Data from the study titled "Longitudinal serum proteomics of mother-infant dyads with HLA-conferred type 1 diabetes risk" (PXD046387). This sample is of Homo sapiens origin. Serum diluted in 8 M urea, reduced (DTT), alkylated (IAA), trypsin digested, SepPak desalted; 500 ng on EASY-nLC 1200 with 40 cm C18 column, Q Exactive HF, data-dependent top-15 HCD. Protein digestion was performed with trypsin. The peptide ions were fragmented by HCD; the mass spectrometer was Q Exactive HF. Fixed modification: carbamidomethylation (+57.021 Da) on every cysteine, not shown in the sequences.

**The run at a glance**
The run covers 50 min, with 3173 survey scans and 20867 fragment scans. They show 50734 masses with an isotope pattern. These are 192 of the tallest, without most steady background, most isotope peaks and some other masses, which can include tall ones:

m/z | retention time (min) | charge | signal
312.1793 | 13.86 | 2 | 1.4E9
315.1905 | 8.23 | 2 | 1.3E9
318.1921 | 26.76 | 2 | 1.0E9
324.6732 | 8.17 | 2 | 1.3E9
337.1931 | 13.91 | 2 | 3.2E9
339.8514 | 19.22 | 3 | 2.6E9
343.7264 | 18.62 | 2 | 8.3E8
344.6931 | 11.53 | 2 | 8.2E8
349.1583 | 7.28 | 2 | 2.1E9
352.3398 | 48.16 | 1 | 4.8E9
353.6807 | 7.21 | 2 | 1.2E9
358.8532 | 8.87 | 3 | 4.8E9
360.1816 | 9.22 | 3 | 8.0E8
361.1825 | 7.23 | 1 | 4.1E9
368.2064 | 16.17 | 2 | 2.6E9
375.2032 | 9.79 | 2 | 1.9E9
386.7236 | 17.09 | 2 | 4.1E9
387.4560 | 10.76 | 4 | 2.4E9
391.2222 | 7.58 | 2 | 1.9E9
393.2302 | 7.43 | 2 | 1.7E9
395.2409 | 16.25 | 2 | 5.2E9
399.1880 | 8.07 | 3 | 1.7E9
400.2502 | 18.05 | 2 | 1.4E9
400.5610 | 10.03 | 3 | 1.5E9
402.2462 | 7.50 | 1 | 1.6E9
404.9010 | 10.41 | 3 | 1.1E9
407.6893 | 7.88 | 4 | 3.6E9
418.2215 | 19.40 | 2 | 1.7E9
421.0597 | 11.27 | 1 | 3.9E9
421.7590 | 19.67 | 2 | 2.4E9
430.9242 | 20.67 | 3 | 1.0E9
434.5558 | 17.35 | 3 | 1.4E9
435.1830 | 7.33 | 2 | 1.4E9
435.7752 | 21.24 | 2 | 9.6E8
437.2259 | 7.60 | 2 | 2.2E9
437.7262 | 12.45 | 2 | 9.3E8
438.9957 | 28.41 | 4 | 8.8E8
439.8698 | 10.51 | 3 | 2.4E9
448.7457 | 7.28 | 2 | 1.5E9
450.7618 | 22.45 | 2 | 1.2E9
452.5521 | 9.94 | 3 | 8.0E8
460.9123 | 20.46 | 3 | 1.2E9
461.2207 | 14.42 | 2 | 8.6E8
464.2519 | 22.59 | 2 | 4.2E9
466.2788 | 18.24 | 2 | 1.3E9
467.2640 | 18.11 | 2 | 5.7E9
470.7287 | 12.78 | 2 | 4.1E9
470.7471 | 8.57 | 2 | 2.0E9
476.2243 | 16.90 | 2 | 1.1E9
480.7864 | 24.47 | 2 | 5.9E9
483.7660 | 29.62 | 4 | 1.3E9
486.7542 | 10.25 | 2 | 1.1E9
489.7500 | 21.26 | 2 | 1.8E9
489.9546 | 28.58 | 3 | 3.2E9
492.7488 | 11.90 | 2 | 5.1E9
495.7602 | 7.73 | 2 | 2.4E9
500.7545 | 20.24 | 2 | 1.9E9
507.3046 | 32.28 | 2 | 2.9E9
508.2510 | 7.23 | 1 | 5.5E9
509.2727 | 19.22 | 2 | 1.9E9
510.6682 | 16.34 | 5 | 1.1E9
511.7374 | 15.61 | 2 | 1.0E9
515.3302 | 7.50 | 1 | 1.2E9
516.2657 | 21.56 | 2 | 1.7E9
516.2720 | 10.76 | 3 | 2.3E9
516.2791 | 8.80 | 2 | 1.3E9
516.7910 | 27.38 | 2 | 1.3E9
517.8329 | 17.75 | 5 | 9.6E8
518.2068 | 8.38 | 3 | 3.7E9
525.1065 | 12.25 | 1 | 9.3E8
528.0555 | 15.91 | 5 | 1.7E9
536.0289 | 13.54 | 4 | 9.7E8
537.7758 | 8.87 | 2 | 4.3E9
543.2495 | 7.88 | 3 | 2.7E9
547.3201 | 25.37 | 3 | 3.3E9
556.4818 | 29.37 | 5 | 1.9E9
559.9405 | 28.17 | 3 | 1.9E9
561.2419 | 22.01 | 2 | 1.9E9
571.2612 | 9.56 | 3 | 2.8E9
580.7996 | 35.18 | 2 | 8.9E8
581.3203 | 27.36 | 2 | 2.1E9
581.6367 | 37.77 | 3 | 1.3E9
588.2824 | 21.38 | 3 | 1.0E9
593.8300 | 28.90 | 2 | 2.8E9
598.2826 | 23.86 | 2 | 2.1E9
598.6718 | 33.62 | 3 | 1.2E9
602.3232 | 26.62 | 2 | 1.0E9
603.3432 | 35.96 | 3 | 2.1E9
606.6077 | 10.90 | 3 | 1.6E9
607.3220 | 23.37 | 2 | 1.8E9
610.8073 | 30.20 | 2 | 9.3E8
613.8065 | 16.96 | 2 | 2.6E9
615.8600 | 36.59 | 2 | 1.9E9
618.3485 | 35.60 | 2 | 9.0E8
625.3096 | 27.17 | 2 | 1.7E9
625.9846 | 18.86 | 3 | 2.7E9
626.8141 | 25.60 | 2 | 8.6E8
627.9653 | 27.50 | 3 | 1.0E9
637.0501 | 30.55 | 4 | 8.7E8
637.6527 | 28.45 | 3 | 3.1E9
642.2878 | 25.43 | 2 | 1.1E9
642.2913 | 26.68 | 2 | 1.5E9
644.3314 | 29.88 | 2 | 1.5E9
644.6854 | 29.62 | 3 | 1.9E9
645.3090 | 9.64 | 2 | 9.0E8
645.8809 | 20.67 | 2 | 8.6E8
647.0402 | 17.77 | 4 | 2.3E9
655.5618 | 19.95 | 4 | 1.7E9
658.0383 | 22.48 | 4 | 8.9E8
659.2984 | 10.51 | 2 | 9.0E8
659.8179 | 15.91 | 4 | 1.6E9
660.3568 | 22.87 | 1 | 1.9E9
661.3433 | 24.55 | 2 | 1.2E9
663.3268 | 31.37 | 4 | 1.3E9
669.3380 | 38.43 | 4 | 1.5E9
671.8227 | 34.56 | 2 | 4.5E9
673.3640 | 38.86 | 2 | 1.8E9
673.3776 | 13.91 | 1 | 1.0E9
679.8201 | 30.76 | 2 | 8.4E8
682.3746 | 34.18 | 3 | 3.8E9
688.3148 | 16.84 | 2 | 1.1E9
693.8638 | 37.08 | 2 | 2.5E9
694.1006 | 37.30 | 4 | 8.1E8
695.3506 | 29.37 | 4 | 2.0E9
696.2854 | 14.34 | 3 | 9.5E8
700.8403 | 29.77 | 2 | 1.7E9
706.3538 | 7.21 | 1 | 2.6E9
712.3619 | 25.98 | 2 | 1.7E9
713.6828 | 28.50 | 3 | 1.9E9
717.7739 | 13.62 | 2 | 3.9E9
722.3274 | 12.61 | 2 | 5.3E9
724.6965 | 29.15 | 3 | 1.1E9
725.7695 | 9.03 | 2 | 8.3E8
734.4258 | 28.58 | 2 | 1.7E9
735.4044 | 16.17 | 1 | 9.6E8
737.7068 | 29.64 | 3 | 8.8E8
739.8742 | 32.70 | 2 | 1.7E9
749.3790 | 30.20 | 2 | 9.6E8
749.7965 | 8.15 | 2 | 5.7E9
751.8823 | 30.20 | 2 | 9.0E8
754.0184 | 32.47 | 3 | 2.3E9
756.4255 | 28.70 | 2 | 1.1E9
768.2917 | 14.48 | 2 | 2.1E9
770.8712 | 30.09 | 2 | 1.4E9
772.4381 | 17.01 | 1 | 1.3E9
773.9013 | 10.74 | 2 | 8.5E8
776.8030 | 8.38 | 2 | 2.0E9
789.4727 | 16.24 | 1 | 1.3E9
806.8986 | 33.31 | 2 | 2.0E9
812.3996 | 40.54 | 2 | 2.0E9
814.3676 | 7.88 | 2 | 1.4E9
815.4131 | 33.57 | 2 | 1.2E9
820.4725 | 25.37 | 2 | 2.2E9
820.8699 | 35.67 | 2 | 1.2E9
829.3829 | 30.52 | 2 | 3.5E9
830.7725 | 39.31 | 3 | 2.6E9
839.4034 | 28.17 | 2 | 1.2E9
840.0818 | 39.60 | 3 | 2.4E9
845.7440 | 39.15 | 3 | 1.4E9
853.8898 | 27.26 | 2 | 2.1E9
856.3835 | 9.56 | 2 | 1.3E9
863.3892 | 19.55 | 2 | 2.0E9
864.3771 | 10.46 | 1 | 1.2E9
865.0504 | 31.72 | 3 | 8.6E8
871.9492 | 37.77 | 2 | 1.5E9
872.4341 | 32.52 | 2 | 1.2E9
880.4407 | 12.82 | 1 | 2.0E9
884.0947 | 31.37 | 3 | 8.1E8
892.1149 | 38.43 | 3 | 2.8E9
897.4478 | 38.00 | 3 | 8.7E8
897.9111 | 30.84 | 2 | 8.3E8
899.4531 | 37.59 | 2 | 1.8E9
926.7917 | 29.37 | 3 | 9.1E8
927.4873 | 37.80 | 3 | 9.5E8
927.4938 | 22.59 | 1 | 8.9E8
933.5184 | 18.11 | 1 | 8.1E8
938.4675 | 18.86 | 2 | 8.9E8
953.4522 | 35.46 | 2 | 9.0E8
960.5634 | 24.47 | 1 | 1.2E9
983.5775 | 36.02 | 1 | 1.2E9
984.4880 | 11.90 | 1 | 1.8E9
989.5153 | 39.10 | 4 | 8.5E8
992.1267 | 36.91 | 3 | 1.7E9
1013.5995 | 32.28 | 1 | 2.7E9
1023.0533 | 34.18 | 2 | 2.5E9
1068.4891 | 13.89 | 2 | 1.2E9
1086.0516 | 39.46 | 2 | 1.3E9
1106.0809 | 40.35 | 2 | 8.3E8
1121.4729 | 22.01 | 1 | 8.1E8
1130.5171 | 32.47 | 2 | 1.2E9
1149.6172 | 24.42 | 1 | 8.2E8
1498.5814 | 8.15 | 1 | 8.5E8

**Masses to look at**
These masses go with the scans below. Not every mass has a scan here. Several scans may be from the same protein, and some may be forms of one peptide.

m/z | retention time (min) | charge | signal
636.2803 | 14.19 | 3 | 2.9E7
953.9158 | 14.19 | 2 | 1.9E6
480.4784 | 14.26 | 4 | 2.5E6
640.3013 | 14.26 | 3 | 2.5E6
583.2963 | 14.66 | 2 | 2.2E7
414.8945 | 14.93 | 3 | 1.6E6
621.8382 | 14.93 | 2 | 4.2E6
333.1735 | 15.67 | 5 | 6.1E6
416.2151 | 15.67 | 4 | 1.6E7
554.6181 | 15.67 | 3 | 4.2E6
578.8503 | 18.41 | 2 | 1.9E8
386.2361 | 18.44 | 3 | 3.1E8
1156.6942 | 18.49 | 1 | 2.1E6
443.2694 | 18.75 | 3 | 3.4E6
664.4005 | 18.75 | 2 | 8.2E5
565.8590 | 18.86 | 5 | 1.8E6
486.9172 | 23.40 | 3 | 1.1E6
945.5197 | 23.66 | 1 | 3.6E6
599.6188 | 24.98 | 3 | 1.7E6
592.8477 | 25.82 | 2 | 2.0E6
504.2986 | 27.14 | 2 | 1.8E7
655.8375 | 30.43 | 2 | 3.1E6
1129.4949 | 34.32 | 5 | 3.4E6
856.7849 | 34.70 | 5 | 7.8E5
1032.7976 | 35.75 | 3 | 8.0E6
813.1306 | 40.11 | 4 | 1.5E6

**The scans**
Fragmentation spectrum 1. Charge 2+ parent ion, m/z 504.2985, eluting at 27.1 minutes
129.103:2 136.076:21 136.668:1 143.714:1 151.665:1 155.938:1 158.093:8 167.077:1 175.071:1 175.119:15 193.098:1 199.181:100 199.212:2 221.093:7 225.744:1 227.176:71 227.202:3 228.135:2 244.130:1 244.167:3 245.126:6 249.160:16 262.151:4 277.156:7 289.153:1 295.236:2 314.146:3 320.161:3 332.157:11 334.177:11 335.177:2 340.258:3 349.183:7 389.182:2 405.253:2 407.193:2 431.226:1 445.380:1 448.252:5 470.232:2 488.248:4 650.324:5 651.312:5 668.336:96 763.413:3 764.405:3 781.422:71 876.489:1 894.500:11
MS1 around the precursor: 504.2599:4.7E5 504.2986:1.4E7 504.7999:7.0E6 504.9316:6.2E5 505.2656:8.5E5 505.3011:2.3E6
Interpreted peaks: 175.12: y1 +R, 668.34: y6, 781.42: y7 +L, 894.50: y8 +L, 227.18: b2 +IL, 340.26: b3 +L, 158.09: y1-NH3, 650.32: y6-H2O, 651.31: y6-NH3, 763.41: y7-H2O, 876.49: y8-H2O, 199.18: a2
Assignment: ILLTFSTGR
Estimated confidence: 0.70
Runners-up: something unlisted [0.30]

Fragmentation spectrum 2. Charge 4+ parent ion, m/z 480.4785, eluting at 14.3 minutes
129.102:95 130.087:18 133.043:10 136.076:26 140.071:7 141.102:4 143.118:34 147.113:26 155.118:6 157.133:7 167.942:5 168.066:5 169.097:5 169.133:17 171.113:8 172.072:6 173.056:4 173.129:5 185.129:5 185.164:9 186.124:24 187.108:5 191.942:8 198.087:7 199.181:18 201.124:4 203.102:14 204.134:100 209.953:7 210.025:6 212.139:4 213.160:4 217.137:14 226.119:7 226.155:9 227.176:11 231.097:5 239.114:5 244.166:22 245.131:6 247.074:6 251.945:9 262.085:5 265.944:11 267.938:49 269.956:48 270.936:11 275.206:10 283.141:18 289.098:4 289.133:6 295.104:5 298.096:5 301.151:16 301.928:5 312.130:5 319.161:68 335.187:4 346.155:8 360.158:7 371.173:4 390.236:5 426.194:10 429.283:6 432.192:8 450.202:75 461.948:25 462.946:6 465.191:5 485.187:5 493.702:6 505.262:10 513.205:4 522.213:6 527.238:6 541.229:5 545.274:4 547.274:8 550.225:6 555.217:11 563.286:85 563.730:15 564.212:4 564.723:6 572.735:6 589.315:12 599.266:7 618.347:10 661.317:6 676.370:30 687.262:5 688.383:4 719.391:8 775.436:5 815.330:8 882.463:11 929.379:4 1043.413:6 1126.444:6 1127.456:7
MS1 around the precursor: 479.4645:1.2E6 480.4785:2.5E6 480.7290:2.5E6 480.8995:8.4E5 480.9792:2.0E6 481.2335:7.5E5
Interpreted peaks: 147.11: y1 +K, 204.13: y2 +G, 319.16: y3 +D, 450.20: y4 +M, 563.29: y5 +L, 676.37: y6 +I, 775.44: y7 +V, 289.13: b2 +KC, 426.19: b3 +H, 527.24: b4 +T, 687.26: b5 +C, 815.33: b6 +Q, 929.38: b7 +N, 465.19: b7²⁺, 493.70: b8²⁺ +G, 1043.41: b9 +G, 522.21: b9²⁺, 572.74: b10²⁺ +T, 129.10: y1-H2O, 130.09: y1-NH3, 186.12: y2-H2O, 187.11: y2-NH3, 301.15: y3-H2O, 432.19: y4-H2O, 545.27: y5-H2O, 485.19: b8-NH3²⁺, 513.21: b9-H2O²⁺, 1126.44: b10-H2O, 563.73: b10-H2O²⁺, 172.07: internal-NG, 173.06: internal-DG, 173.13: internal-TV-CO, 185.16: internal-VI-CO, 199.18: internal-IL-CO, 201.12: internal-TV, 213.16: internal-VI, 217.14: internal-LM-CO, 227.18: internal-IL, 239.11: internal-HT, 245.13: internal-LM, 247.07: internal-MD, 262.09: internal-TC, 289.10: internal-CQ, 298.10: internal-CH, 360.16: internal-LMD, 133.04: Imm-C(cam), 1127.46: b10-H2O iso1
Assignment: KCHTCQNGGTVILMDGK
Estimated confidence: 0.99
Runners-up: none in contention

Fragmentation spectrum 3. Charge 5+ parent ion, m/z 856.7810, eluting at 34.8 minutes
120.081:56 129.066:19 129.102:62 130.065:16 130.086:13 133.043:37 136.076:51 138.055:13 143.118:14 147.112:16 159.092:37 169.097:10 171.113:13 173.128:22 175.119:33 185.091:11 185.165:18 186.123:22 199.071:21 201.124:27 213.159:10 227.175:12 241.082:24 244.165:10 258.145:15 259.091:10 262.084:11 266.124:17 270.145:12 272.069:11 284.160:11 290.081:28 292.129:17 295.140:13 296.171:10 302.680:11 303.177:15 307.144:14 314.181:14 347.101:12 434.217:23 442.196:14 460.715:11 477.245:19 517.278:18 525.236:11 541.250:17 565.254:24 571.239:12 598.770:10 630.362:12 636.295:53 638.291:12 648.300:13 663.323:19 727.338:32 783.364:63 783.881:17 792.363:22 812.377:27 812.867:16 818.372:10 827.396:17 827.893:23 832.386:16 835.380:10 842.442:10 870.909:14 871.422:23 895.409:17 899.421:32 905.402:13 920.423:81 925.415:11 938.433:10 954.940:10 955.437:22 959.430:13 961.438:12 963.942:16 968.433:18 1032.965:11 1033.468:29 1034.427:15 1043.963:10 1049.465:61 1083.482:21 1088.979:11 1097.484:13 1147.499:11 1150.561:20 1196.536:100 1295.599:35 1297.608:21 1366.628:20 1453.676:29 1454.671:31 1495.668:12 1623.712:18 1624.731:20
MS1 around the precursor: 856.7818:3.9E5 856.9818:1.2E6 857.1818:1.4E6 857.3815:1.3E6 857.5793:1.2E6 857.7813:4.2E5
Interpreted peaks: 175.12: y1 +R, 303.18: y2 +Q, 434.22: y3 +M, 565.25: y4 +M, 636.30: y5 +A, 783.36: y6 +F, 920.42: y7 +H, 460.72: y7²⁺, 1049.47: y8 +E, 525.24: y8²⁺, 1196.54: y9 +F, 598.77: y9²⁺, 1295.60: y10 +V, 648.30: y10²⁺, 1366.63: y11 +A, 1453.68: y12 +S, 727.34: y12²⁺, 783.88: y13²⁺ +L, 827.40: y14²⁺ +S, 870.91: y15²⁺ +S, 899.42: y16²⁺ +G, 963.94: y17²⁺ +E, 1043.96: y18²⁺ +C, 186.12: b2 +GK, 314.18: b3 +Q, 477.25: b4 +Y, 663.32: b5 +W, 792.36: b6 +E, 955.44: b7 +Y, 1083.48: b8 +Q, 1495.67: b11 +FQH, 1623.71: b12 +Q, 812.38: b12²⁺, 968.43: b15²⁺ +PSQ, 1032.97: b16²⁺ +E, 1097.48: b17²⁺ +E, 954.94: y17-H2O²⁺, 169.10: b2-NH3, 296.17: b3-H2O, 895.41: b14-H2O²⁺, 959.43: b15-H2O²⁺, 1088.98: b17-NH3²⁺, 143.12: internal-AV-CO, 171.11: internal-AV, 173.13: internal-SL-CO, 185.09: internal-PS, 201.12: internal-SL, 241.08: internal-EE-H2O, 258.15: internal-SAV, 259.09: internal-EE, 262.08: internal-EC-CO, 266.12: internal-QH, 272.07: internal-EC-H2O, 290.08: internal-EC, 292.13: internal-QY, 347.10: internal-CEG, 442.20: internal-PSQE, 541.25: internal-QFQH, 571.24: internal-PSQEE, 120.08: Imm-F, 133.04: Imm-C(cam), 136.08: Imm-Y, 159.09: Imm-W, 827.89: y14²⁺ iso1, 1454.67: y12 iso1
Assignment: GKQYWEYQFQHQPSQEECEGSSLSAVFEHFAMMQR
Estimated confidence: 0.99
Runners-up: none in contention

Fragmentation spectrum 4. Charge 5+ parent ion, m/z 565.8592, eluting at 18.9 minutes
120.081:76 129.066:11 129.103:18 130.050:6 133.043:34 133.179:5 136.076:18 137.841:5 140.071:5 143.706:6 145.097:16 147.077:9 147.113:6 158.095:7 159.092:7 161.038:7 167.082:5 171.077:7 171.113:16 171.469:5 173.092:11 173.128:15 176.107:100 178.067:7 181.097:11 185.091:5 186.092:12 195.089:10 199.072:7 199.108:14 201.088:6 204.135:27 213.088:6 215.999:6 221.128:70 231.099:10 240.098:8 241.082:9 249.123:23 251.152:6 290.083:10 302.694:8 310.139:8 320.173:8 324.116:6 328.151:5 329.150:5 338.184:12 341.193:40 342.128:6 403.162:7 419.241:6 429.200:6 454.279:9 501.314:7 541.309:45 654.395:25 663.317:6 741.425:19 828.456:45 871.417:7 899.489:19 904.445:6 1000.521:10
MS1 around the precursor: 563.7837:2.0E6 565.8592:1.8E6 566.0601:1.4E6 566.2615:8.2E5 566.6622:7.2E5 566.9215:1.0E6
Interpreted peaks: 147.11: y1 +K, 204.14: y2 +G, 341.19: y3 +H, 454.28: y4 +L, 541.31: y5 +S, 654.40: y6 +I, 741.43: y7 +S, 828.46: y8 +S, 899.49: y9 +A, 249.12: b2 +FT, 129.10: y1-H2O, 221.13: a2, 145.10: internal-TA-CO, 171.11: internal-TP-CO, 173.09: internal-TA, 181.10: internal-TP-H2O, 195.09: internal-HG, 199.11: internal-TP, 201.09: internal-AE, 213.09: internal-TE-H2O, 231.10: internal-TE, 251.15: internal-LH, 290.08: internal-CE, 310.14: internal-PTE-H2O, 320.17: internal-SLH-H2O, 328.15: internal-PTE, 338.18: internal-SLH, 429.20: internal-TPTE, 120.08: Imm-F, 133.04: Imm-C(cam)
Assignment: FTPTETNKAEQCCEETASSISLHGK
Estimated confidence: 0.90
Runners-up: none in contention

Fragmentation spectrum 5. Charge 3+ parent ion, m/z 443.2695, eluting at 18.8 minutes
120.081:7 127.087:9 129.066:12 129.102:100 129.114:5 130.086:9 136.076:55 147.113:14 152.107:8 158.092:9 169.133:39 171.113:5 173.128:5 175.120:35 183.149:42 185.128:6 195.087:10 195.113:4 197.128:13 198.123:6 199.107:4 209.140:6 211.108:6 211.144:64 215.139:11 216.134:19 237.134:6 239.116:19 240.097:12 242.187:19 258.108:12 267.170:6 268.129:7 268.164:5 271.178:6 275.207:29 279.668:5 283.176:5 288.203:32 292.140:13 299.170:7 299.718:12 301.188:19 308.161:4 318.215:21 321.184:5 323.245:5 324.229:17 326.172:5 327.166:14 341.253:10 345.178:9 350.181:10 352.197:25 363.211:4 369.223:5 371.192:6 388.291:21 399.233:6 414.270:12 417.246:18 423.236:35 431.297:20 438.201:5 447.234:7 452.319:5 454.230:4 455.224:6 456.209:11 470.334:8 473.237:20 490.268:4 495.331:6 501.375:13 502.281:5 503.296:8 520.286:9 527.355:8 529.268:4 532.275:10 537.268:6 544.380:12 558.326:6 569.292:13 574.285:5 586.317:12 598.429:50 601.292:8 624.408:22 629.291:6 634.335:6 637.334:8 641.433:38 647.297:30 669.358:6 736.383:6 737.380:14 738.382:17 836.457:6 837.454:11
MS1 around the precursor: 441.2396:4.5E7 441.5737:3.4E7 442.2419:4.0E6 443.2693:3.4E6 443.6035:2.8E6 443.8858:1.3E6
Interpreted peaks: 147.11: y1 +K, 318.22: y2 +K[+43.0058], 431.30: y3 +I, 544.38: y4 +L, 641.43: y5 +P, 216.13: b2 +SK, 345.18: b3 +E, 473.24: b4 +Q, 586.32: b5 +L, 129.10: y1-H2O, 130.09: y1-NH3, 301.19: y2-NH3, 414.27: y3-NH3, 527.36: y4-NH3, 624.41: y5-NH3, 198.12: b2-H2O, 199.11: b2-NH3, 327.17: b3-H2O, 455.22: b4-H2O, 456.21: b4-NH3, 569.29: b5-NH3, 669.36: b6-H2O, 558.33: a5, 324.23: internal-PLI, 371.19: internal-EQL, 495.33: internal-PLIK[+43.0058]
Assignment: SKEQLTPLIK[+43.0058]K
Estimated confidence: 0.90
Runners-up: none in contention

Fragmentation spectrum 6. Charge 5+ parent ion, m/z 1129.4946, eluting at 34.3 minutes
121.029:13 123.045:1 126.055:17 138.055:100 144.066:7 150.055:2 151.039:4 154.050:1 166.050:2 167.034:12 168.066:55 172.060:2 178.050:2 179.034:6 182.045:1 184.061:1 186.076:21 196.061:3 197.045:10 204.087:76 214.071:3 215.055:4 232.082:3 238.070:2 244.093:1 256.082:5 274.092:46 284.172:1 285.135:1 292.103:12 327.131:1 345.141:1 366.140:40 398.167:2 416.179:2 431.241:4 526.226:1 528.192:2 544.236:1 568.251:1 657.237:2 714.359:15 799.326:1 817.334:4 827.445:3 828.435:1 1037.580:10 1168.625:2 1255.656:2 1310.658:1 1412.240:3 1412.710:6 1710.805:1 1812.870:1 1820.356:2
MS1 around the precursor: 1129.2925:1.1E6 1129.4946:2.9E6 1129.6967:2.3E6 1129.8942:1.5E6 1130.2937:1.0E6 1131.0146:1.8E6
Interpreted peaks: no ion series assigned
Assignment: no reliable match

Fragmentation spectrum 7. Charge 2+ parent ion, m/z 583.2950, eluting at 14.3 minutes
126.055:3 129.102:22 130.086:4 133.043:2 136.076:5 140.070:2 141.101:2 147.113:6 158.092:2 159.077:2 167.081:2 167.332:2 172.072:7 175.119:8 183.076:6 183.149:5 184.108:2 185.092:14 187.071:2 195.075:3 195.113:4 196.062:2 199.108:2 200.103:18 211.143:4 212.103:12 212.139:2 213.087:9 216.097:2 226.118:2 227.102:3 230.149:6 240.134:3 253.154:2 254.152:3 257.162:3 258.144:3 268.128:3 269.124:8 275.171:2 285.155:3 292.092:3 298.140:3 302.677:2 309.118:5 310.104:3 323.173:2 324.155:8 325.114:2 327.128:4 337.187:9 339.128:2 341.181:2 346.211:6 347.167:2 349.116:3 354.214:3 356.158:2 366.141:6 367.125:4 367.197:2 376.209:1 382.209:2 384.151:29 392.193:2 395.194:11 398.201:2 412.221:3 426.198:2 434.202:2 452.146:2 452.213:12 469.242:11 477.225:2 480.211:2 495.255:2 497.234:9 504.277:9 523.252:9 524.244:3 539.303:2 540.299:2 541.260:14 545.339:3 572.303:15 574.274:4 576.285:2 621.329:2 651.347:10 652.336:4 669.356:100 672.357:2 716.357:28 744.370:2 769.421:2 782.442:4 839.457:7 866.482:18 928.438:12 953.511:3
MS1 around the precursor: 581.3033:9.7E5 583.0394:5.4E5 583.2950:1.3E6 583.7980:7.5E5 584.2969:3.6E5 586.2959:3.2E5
Interpreted peaks: 147.11: y1 +K, 275.17: y2 +Q, 346.21: y3 +A, 572.30: y5 +PE, 669.36: y6 +P, 782.44: y7 +L, 839.46: y8 +G, 953.51: y9 +N, 213.09: b2 +DP, 327.13: b3 +N, 384.15: b4 +G, 497.23: b5 +L, 129.10: y1-H2O, 130.09: y1-NH3, 257.16: y2-H2O, 258.14: y2-NH3, 651.35: y6-H2O, 652.34: y6-NH3, 195.08: b2-H2O, 309.12: b3-H2O, 310.10: b3-NH3, 366.14: b4-H2O, 367.13: b4-NH3, 480.21: b5-NH3, 576.29: b6-H2O, 185.09: a2, 356.16: a4, 469.24: a5, 172.07: internal-NG, 183.15: internal-LP-CO, 184.11: internal-PN-CO, 195.11: internal-PP, 199.11: internal-PE-CO, 200.10: internal-AQ, 211.14: internal-LP, 212.10: internal-PN, 227.10: internal-PE, 269.12: internal-PNG, 285.16: internal-NGL, 298.14: internal-PEA, 324.16: internal-PPE, 382.21: internal-PNGL, 395.19: internal-PPEA, 426.20: internal-PEAQ, 523.25: internal-PPEAQ
Assignment: DPNGLPPEAQK
Estimated confidence: 0.99
Runners-up: none in contention

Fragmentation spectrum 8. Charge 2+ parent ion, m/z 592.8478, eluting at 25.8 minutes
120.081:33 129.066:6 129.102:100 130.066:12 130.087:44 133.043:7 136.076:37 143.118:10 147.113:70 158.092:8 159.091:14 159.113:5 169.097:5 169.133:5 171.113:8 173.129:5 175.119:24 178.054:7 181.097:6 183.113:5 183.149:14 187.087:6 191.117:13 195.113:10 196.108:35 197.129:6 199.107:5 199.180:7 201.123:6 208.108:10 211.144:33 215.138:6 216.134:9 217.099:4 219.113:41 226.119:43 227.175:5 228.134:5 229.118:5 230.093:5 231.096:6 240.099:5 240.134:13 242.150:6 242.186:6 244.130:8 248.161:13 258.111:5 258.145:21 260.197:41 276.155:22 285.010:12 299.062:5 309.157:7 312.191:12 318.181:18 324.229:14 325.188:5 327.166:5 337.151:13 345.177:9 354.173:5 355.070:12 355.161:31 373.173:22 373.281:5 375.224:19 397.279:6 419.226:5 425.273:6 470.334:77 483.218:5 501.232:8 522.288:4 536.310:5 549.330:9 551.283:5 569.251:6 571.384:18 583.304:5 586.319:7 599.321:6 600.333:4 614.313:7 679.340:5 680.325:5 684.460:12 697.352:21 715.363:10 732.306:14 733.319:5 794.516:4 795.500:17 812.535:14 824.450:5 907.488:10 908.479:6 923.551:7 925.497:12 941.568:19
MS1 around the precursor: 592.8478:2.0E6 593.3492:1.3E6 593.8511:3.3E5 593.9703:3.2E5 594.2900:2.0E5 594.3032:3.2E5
Interpreted peaks: 147.11: y1 +K, 260.20: y2 +I, 373.28: y3 +L, 470.33: y4 +P, 571.38: y5 +T, 684.46: y6 +L, 941.57: y8 +EQ, 244.13: b2 +[+27.9949]-SK, 373.17: b3 +E, 501.23: b4 +Q, 614.31: b5 +L, 715.36: b6 +T, 925.50: b8 +PL, 129.10: y1-H2O, 130.09: y1-NH3, 242.19: y2-H2O, 794.52: y7-H2O, 795.50: y7-NH3, 923.55: y8-H2O, 226.12: b2-H2O, 355.16: b3-H2O, 483.22: b4-H2O, 697.35: b6-H2O, 907.49: b8-H2O, 908.48: b8-NH3, 216.13: a2, 345.18: a3, 586.32: a5, 312.19: internal-LTP, 324.23: internal-PLI, 425.27: internal-LTPL
Assignment: [+27.9949]-SKEQLTPLIK
Estimated confidence: 0.75
Runners-up: S[+27.9949]KEQLTPLIK [0.10]
The doubt is over which residue is modified.

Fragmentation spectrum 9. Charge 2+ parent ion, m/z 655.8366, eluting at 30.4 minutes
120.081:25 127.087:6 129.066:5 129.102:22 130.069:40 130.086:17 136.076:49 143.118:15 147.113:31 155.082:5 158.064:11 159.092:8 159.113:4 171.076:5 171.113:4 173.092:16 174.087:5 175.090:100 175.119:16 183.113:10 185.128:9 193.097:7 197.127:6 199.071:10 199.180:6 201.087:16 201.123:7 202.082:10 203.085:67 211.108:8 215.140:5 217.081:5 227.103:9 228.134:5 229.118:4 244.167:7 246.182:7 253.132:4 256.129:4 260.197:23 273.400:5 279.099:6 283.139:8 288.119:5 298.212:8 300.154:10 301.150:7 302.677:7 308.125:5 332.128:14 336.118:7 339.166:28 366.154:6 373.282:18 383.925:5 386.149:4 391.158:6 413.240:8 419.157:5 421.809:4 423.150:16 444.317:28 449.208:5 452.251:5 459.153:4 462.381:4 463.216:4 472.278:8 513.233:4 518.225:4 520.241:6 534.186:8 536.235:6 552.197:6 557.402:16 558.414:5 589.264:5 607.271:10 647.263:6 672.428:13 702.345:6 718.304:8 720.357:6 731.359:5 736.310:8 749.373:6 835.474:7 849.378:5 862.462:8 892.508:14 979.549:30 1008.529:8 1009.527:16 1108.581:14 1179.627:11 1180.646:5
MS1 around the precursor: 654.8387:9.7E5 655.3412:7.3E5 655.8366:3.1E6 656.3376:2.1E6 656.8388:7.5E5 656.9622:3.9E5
Interpreted peaks: 147.11: y1 +K, 260.20: y2 +L, 373.28: y3 +L, 444.32: y4 +A, 557.40: y5 +I, 672.43: y6 +D, 892.51: y8 +GY, 979.55: y9 +S, 1108.58: y10 +E, 1179.63: y11 +A, 203.09: b2 +MA, 332.13: b3 +E, 419.16: b4 +S, 129.10: y1-H2O, 130.09: y1-NH3, 175.09: a2, 173.09: internal-AE-CO, 185.13: internal-IA, 199.07: internal-ES-H2O, 201.09: internal-AE, 201.12: internal-DI-CO, 217.08: internal-ES, 229.12: internal-DI, 279.10: internal-YD, 288.12: internal-AES, 298.21: internal-IAL, 300.15: internal-DIA, 308.13: internal-SGY, 336.12: internal-GYD, 413.24: internal-DIAL, 423.15: internal-SGYD, 463.22: internal-YDIA, 136.08: Imm-Y
Assignment: MAESGYDIALLK
Estimated confidence: 0.99
Runners-up: none in contention

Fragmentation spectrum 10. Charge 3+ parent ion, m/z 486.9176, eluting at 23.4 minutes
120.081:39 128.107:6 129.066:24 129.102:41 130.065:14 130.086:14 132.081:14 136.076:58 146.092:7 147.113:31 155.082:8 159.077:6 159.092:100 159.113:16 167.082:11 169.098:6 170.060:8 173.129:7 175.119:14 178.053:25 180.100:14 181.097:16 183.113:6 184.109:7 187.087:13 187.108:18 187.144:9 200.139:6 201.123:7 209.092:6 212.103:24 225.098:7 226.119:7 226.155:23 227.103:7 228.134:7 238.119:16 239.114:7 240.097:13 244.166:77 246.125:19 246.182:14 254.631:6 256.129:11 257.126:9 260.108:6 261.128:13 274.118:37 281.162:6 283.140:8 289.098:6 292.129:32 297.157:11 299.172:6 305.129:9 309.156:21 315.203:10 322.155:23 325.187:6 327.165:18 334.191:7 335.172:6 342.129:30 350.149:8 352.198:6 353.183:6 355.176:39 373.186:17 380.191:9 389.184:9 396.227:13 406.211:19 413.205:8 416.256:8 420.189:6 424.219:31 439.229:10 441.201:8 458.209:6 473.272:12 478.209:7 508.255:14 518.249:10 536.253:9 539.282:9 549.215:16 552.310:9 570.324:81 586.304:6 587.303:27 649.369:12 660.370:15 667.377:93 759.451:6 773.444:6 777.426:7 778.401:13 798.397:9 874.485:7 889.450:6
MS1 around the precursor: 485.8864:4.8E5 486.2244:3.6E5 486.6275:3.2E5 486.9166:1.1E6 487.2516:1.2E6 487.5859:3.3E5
Interpreted peaks: 147.11: y1 +K, 244.17: y2 +P, 315.20: y3 +A, 473.27: y5 +GT, 570.32: y6 +P, 667.38: y7 +P, 334.19: y7²⁺, 187.11: b2 +VS, 373.19: b3 +W, 536.25: b4 +Y, 129.10: y1-H2O, 130.09: y1-NH3, 226.16: y2-H2O, 228.13: y5-H2O²⁺, 552.31: y6-H2O, 649.37: y7-H2O, 325.19: y7-H2O²⁺, 777.43: y8-H2O, 169.10: b2-H2O, 355.18: b3-H2O, 159.11: a2, 508.26: a4, 155.08: internal-PG, 159.08: internal-GT, 226.12: internal-QP, 238.12: internal-PGT-H2O, 246.13: internal-SW-CO, 256.13: internal-PGT, 257.13: internal-QQ, 274.12: internal-SW, 292.13: internal-YQ, 322.16: internal-WY-CO, 327.17: internal-PGTA, 350.15: internal-WY, 353.18: internal-PPGT, 380.19: internal-QPPG, 420.19: internal-YQQ, 424.22: internal-PPGTA, 478.21: internal-WYQ, 136.08: Imm-Y, 159.09: Imm-W
Assignment: VSWYQQPPGTAPK
Estimated confidence: 0.99
Runners-up: none in contention

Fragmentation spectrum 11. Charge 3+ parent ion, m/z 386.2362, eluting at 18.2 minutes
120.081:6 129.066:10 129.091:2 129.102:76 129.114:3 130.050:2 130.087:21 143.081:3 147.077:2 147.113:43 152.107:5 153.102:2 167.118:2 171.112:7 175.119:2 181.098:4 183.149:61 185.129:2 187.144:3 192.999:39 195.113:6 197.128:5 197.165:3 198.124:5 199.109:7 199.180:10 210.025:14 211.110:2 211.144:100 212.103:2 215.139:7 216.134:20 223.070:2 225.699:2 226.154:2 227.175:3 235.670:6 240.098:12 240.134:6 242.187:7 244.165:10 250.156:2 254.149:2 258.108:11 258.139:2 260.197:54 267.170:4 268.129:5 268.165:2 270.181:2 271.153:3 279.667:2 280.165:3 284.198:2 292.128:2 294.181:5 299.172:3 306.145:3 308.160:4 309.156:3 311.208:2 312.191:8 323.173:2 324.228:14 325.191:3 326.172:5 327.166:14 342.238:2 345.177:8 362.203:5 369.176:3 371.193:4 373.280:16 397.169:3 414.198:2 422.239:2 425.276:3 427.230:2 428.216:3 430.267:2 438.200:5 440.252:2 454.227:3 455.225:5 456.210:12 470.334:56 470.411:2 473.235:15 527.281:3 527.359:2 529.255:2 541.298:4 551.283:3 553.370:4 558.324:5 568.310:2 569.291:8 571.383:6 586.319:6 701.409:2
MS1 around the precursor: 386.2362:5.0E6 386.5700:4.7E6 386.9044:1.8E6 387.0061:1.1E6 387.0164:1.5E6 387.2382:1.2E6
Compared with scan 5, the neutral mass is about 171.10 Da lighter. Shared peaks include scan 5's b2, b3, b4, b5 and y1. Shifted by that mass: that scan's y3 to 260.20 (y2 here), y4 to 373.28 (y3 here), y5 to 470.33 (y4 here).
Interpreted peaks: 147.11: y1 +K, 260.20: y2 +I, 373.28: y3 +L, 187.14: y3²⁺, 470.33: y4 +P, 235.67: y4²⁺, 571.38: y5 +T, 216.13: b2 +SK, 345.18: b3 +E, 473.24: b4 +Q, 586.32: b5 +L, 129.10: y1-H2O, 130.09: y1-NH3, 242.19: y2-H2O, 553.37: y5-H2O, 198.12: b2-H2O, 199.11: b2-NH3, 327.17: b3-H2O, 455.23: b4-H2O, 456.21: b4-NH3, 568.31: b5-H2O, 569.29: b5-NH3, 440.25: b8-H2O²⁺, 558.32: a5, 294.18: internal-LTP-H2O, 312.19: internal-LTP, 324.23: internal-PLI, 371.19: internal-EQL, 425.28: internal-LTPL
Assignment: SKEQLTPLIK
Estimated confidence: 0.99
Runners-up: none in contention

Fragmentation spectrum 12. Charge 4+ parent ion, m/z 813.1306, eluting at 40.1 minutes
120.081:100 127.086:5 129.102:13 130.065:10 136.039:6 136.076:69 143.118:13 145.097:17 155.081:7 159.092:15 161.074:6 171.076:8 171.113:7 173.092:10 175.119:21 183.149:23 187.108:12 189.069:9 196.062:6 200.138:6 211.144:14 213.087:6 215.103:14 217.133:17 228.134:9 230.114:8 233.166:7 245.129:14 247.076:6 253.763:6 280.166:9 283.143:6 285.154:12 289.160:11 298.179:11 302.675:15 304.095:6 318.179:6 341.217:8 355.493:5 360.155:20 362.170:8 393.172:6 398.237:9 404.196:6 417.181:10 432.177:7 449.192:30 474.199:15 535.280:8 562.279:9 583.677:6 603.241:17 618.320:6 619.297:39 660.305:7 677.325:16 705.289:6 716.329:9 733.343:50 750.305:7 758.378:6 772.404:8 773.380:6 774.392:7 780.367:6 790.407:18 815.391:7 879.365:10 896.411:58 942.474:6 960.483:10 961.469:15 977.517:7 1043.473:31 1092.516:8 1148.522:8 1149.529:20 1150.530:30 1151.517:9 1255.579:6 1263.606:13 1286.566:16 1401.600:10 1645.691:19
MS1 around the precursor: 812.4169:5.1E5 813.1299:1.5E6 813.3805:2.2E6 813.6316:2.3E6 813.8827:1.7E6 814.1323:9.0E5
Interpreted peaks: 175.12: y1 +R, 289.16: y2 +N, 449.19: y3 +C, 562.28: y4 +L, 619.30: y5 +G, 733.34: y6 +N, 896.41: y7 +Y, 1043.47: y8 +F, 1286.57: y10 +NE, 1401.60: y11 +D, 1645.69: y13 +PF, 173.09: b2 +TA, 230.11: b3 +G, 393.17: b4 +Y, 677.33: b7 +GIN, 790.41: b8 +I, 879.37: y7-NH3, 155.08: b2-H2O, 660.31: b7-NH3, 772.40: b8-H2O, 773.38: b8-NH3, 145.10: a2, 143.12: internal-GI-CO, 161.07: internal-GM-CO, 171.11: internal-GI, 183.15: internal-PL-CO, 189.07: internal-GM, 200.14: internal-IN-CO, 211.14: internal-PL, 213.09: internal-DP, 217.13: internal-PF-CO, 228.13: internal-IN, 245.13: internal-PF, 247.08: internal-MD, 285.15: internal-GIN, 304.10: internal-GMD, 341.22: internal-INI, 360.16: internal-PFD, 398.24: internal-GINI, 417.18: internal-LGMD, 474.20: internal-PFDN, 603.24: internal-PFDNE, 750.31: internal-PFDNEF, 120.08: Imm-F, 136.08: Imm-Y
Assignment: TAGYGINILGMDPLSTPFDNEFYNGLCNR
Estimated confidence: 0.99
Runners-up: none in contention

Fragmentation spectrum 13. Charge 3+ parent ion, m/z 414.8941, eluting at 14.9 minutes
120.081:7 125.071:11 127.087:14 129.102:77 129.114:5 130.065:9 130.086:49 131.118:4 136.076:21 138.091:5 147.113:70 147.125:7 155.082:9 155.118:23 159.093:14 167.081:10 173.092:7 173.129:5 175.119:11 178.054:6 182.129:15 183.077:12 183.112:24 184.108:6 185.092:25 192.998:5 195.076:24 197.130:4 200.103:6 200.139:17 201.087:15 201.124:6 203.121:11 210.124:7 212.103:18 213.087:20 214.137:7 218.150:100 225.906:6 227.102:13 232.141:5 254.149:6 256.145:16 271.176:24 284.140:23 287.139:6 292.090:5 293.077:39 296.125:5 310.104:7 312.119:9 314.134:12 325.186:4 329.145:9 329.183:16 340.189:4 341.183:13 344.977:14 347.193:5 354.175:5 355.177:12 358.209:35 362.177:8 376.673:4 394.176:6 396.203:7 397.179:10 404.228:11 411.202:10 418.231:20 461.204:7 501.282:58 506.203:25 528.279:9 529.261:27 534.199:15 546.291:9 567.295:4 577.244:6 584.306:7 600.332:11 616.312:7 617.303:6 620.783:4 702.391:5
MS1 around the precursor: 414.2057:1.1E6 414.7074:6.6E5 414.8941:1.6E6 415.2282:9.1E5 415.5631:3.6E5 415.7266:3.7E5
Interpreted peaks: 147.11: y1 +K, 218.15: y2 +A, 347.19: y3 +E, 418.23: y4 +A, 546.29: y5 +Q, 271.18: b2 +[+43.0058]-VK, 358.21: b3 +S, 584.31: b5 +PE, 129.10: y1-H2O, 130.09: y1-NH3, 200.14: y2-H2O, 201.12: y2-NH3, 329.18: y3-H2O, 528.28: y5-H2O, 529.26: y5-NH3, 254.15: b2-NH3, 127.09: b2-H2O²⁺, 341.18: b3-NH3, 284.14: b5-NH3²⁺, 340.19: b6-H2O²⁺, 296.13: internal-SPE-H2O, 314.13: internal-SPE, 329.15: internal-QAE
Assignment: [+43.0058]-VKSPELQAEAK
Estimated confidence: 0.85
Runners-up: something unlisted [0.15]

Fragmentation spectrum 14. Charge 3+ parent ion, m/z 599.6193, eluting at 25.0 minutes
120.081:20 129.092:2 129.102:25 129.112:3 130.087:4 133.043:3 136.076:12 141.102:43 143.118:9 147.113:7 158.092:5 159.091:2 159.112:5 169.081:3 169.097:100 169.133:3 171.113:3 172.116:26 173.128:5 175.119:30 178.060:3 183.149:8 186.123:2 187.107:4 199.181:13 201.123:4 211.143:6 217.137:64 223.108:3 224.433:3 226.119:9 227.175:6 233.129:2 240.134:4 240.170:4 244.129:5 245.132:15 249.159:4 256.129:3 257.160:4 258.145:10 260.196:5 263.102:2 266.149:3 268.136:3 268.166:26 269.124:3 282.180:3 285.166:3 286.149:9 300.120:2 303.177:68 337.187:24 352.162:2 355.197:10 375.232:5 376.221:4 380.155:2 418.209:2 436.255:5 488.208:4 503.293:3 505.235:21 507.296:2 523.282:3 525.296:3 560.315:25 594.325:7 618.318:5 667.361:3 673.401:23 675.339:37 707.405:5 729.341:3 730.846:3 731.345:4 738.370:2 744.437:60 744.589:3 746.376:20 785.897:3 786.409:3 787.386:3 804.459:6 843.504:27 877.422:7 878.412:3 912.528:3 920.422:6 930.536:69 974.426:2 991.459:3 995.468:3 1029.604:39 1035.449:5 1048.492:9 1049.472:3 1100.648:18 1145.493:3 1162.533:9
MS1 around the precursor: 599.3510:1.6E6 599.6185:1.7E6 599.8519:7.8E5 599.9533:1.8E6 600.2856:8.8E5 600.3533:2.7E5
Interpreted peaks: 175.12: y1 +R, 303.18: y2 +Q, 418.21: y3 +D, 505.24: y4 +S, 618.32: y5 +I, 675.34: y6 +G, 746.38: y7 +A, 877.42: y8 +M, 991.46: y9 +N, 1048.49: y10 +G, 1162.53: y11 +N, 245.13: b2 +ML, 920.42: b8, 158.09: y1-NH3, 285.17: y2-H2O, 286.15: y2-NH3, 488.21: y4-NH3, 729.34: y7-NH3, 974.43: y9-NH3, 1145.49: y11-NH3, 731.35: b6-H2O, 217.14: a2, 240.13: internal-GIS-H2O, 258.15: internal-GIS, 120.08: Imm-F, 129.11: Imm-R
Assignment: MLFDKNGNMAGISDQR
Estimated confidence: 0.99
Runners-up: none in contention

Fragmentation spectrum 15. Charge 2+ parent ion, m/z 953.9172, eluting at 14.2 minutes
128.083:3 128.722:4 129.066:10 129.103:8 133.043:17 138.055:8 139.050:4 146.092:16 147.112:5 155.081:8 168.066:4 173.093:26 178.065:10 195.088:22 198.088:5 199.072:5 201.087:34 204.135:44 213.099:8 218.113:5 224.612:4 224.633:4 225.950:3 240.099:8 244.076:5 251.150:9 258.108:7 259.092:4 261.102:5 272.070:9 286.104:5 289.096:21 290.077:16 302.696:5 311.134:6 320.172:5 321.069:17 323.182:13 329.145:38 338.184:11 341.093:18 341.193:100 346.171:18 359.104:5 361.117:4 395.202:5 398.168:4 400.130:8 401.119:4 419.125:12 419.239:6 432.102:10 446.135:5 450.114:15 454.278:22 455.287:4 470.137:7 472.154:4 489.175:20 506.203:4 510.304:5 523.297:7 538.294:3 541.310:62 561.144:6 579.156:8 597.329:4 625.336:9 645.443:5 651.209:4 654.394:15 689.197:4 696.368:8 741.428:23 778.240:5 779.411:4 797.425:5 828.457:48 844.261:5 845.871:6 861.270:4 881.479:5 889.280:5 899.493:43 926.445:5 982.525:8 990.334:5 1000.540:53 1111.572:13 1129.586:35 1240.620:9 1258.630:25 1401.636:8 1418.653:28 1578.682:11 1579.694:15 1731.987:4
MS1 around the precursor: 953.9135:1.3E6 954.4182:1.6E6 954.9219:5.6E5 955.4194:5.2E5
Relative to scan 4, the neutral mass is about 918.44 Da lighter. Recurring here: that scan's y2, y3, y4, y5, y6, y7, y8 and y9.
Interpreted peaks: 147.11: y1 +K, 204.14: y2 +G, 341.19: y3 +H, 454.28: y4 +L, 541.31: y5 +S, 654.39: y6 +I, 741.43: y7 +S, 828.46: y8 +S, 899.49: y9 +A, 1000.54: y10 +T, 1129.59: y11 +E, 1258.63: y12 +E, 1418.65: y13 +C, 1578.68: y14 +C, 201.09: b2 +AE, 329.15: b3 +Q, 489.18: b4 +C, 778.24: b6 +CE, 129.10: y1-H2O, 323.18: y3-H2O, 523.30: y5-H2O, 881.48: y9-H2O, 982.53: y10-H2O, 1111.57: y11-H2O, 1240.62: y12-H2O, 1401.64: y13-NH3, 311.13: b3-H2O, 472.15: b4-NH3, 889.28: b7-H2O, 990.33: b8-H2O, 173.09: a2, 195.09: internal-HG, 240.10: internal-EQ-H2O, 251.15: internal-LH, 258.11: internal-EQ, 259.09: internal-EE, 261.10: internal-QC-CO, 289.10: internal-QC, 320.17: internal-SLH-H2O, 321.07: internal-CC, 338.18: internal-SLH, 395.20: internal-SLHG, 419.13: internal-CEE, 432.10: internal-CCE-H2O, 450.11: internal-CCE, 579.16: internal-CCEE, 133.04: Imm-C(cam), 1579.69: y14 iso1
Assignment: AEQCCEETASSISLHGK
Estimated confidence: 0.99
Runners-up: none in contention

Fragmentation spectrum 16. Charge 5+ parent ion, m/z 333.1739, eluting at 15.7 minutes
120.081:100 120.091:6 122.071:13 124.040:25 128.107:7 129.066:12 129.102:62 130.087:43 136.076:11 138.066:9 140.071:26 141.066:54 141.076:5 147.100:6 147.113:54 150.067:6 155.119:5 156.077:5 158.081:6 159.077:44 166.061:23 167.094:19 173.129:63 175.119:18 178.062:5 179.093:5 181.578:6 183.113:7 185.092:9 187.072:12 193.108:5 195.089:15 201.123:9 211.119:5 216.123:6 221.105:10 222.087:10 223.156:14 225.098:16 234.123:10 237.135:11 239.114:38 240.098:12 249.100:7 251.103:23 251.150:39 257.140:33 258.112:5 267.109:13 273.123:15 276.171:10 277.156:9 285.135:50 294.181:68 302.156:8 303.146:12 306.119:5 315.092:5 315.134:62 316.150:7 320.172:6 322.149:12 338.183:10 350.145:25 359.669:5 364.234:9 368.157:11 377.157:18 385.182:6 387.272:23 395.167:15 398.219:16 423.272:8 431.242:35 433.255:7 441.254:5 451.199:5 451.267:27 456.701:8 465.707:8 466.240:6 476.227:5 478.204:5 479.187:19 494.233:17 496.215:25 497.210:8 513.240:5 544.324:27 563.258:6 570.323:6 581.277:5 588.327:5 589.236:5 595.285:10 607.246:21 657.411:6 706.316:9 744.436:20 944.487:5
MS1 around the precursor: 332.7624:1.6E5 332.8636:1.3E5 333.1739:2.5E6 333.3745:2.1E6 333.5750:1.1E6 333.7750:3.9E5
Interpreted peaks: 147.11: y1 +K, 294.18: y2 +F, 431.24: y3 +H, 216.12: y3²⁺, 544.32: y4 +L, 657.41: y5 +I, 744.44: y6 +S, 441.25: y7²⁺ +H, 187.07: b2 +GE, 129.10: y1-H2O, 130.09: y1-NH3, 276.17: y2-H2O, 277.16: y2-NH3, 159.08: a2, 320.17: internal-HSI-H2O, 338.18: internal-HSI, 350.15: internal-ETH-H2O, 364.23: internal-ILH, 368.16: internal-ETH, 377.16: internal-HEQ-H2O, 395.17: internal-HEQ, 398.22: internal-LHF, 451.27: internal-HSIL, 494.23: internal-HEQV, 496.22: internal-THEQ, 120.08: Imm-F
Assignment: GETHEQVHSILHFK
Estimated confidence: 0.99
Runners-up: none in contention

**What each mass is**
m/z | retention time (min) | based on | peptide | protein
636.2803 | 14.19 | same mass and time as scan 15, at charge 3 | AEQCCEETASSISLHGK | C9
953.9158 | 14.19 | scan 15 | AEQCCEETASSISLHGK | C9
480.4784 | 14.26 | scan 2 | KCHTCQNGGTVILMDGK | C9
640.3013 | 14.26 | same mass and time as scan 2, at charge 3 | KCHTCQNGGTVILMDGK | C9
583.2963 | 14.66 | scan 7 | DPNGLPPEAQK | RBP4
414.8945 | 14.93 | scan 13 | [+43.0058]-VKSPELQAEAK | APOA2
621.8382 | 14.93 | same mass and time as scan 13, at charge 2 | [+43.0058]-VKSPELQAEAK | APOA2
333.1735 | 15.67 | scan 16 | GETHEQVHSILHFK | SERPIND1
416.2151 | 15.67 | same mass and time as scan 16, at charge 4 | GETHEQVHSILHFK | SERPIND1
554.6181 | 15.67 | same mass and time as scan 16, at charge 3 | GETHEQVHSILHFK | SERPIND1
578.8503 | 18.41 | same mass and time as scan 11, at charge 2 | SKEQLTPLIK | APOA2
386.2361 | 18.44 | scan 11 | SKEQLTPLIK | APOA2
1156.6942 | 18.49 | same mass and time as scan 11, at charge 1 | SKEQLTPLIK | APOA2
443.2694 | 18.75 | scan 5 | SKEQLTPLIK[+43.0058]K | APOA2
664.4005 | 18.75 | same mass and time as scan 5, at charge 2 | SKEQLTPLIK[+43.0058]K | APOA2
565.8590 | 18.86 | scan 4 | FTPTETNKAEQCCEETASSISLHGK | C9
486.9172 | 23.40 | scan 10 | VSWYQQPPGTAPK | IGLV2-18
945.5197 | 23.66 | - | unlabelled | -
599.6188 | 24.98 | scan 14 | MLFDKNGNMAGISDQR | SERPIND1
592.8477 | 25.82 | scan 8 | [+27.9949]-SKEQLTPLIK (site uncertain) | APOA2
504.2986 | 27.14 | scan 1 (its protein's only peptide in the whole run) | ILLTFSTGR (uncertain) | MMP16, if the peptide is right (rests on one peptide)
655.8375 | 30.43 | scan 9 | MAESGYDIALLK | F11
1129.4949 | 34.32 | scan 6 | unlabelled | -
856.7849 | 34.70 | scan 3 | GKQYWEYQFQHQPSQEECEGSSLSAVFEHFAMMQR | VTN
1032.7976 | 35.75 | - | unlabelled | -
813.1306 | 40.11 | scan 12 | TAGYGINILGMDPLSTPFDNEFYNGLCNR | C9

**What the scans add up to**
- Scans 2, 4, 12 and 15: 4 peptides of Complement component C9 (C9, P02748). These scans cover residues 155-183, 243-267 and 509-525 of its 559 residues.
- Scans 5, 8, 11 and 13: 3 peptides of Apolipoprotein A-II (APOA2, P02652). These scans cover residues 52-62 and 68-78 of its 100 residues.
- Scans 14 and 16: 2 peptides of Heparin cofactor 2 (SERPIND1, P05546). These scans cover residues 171-184 and 416-431 of its 499 residues.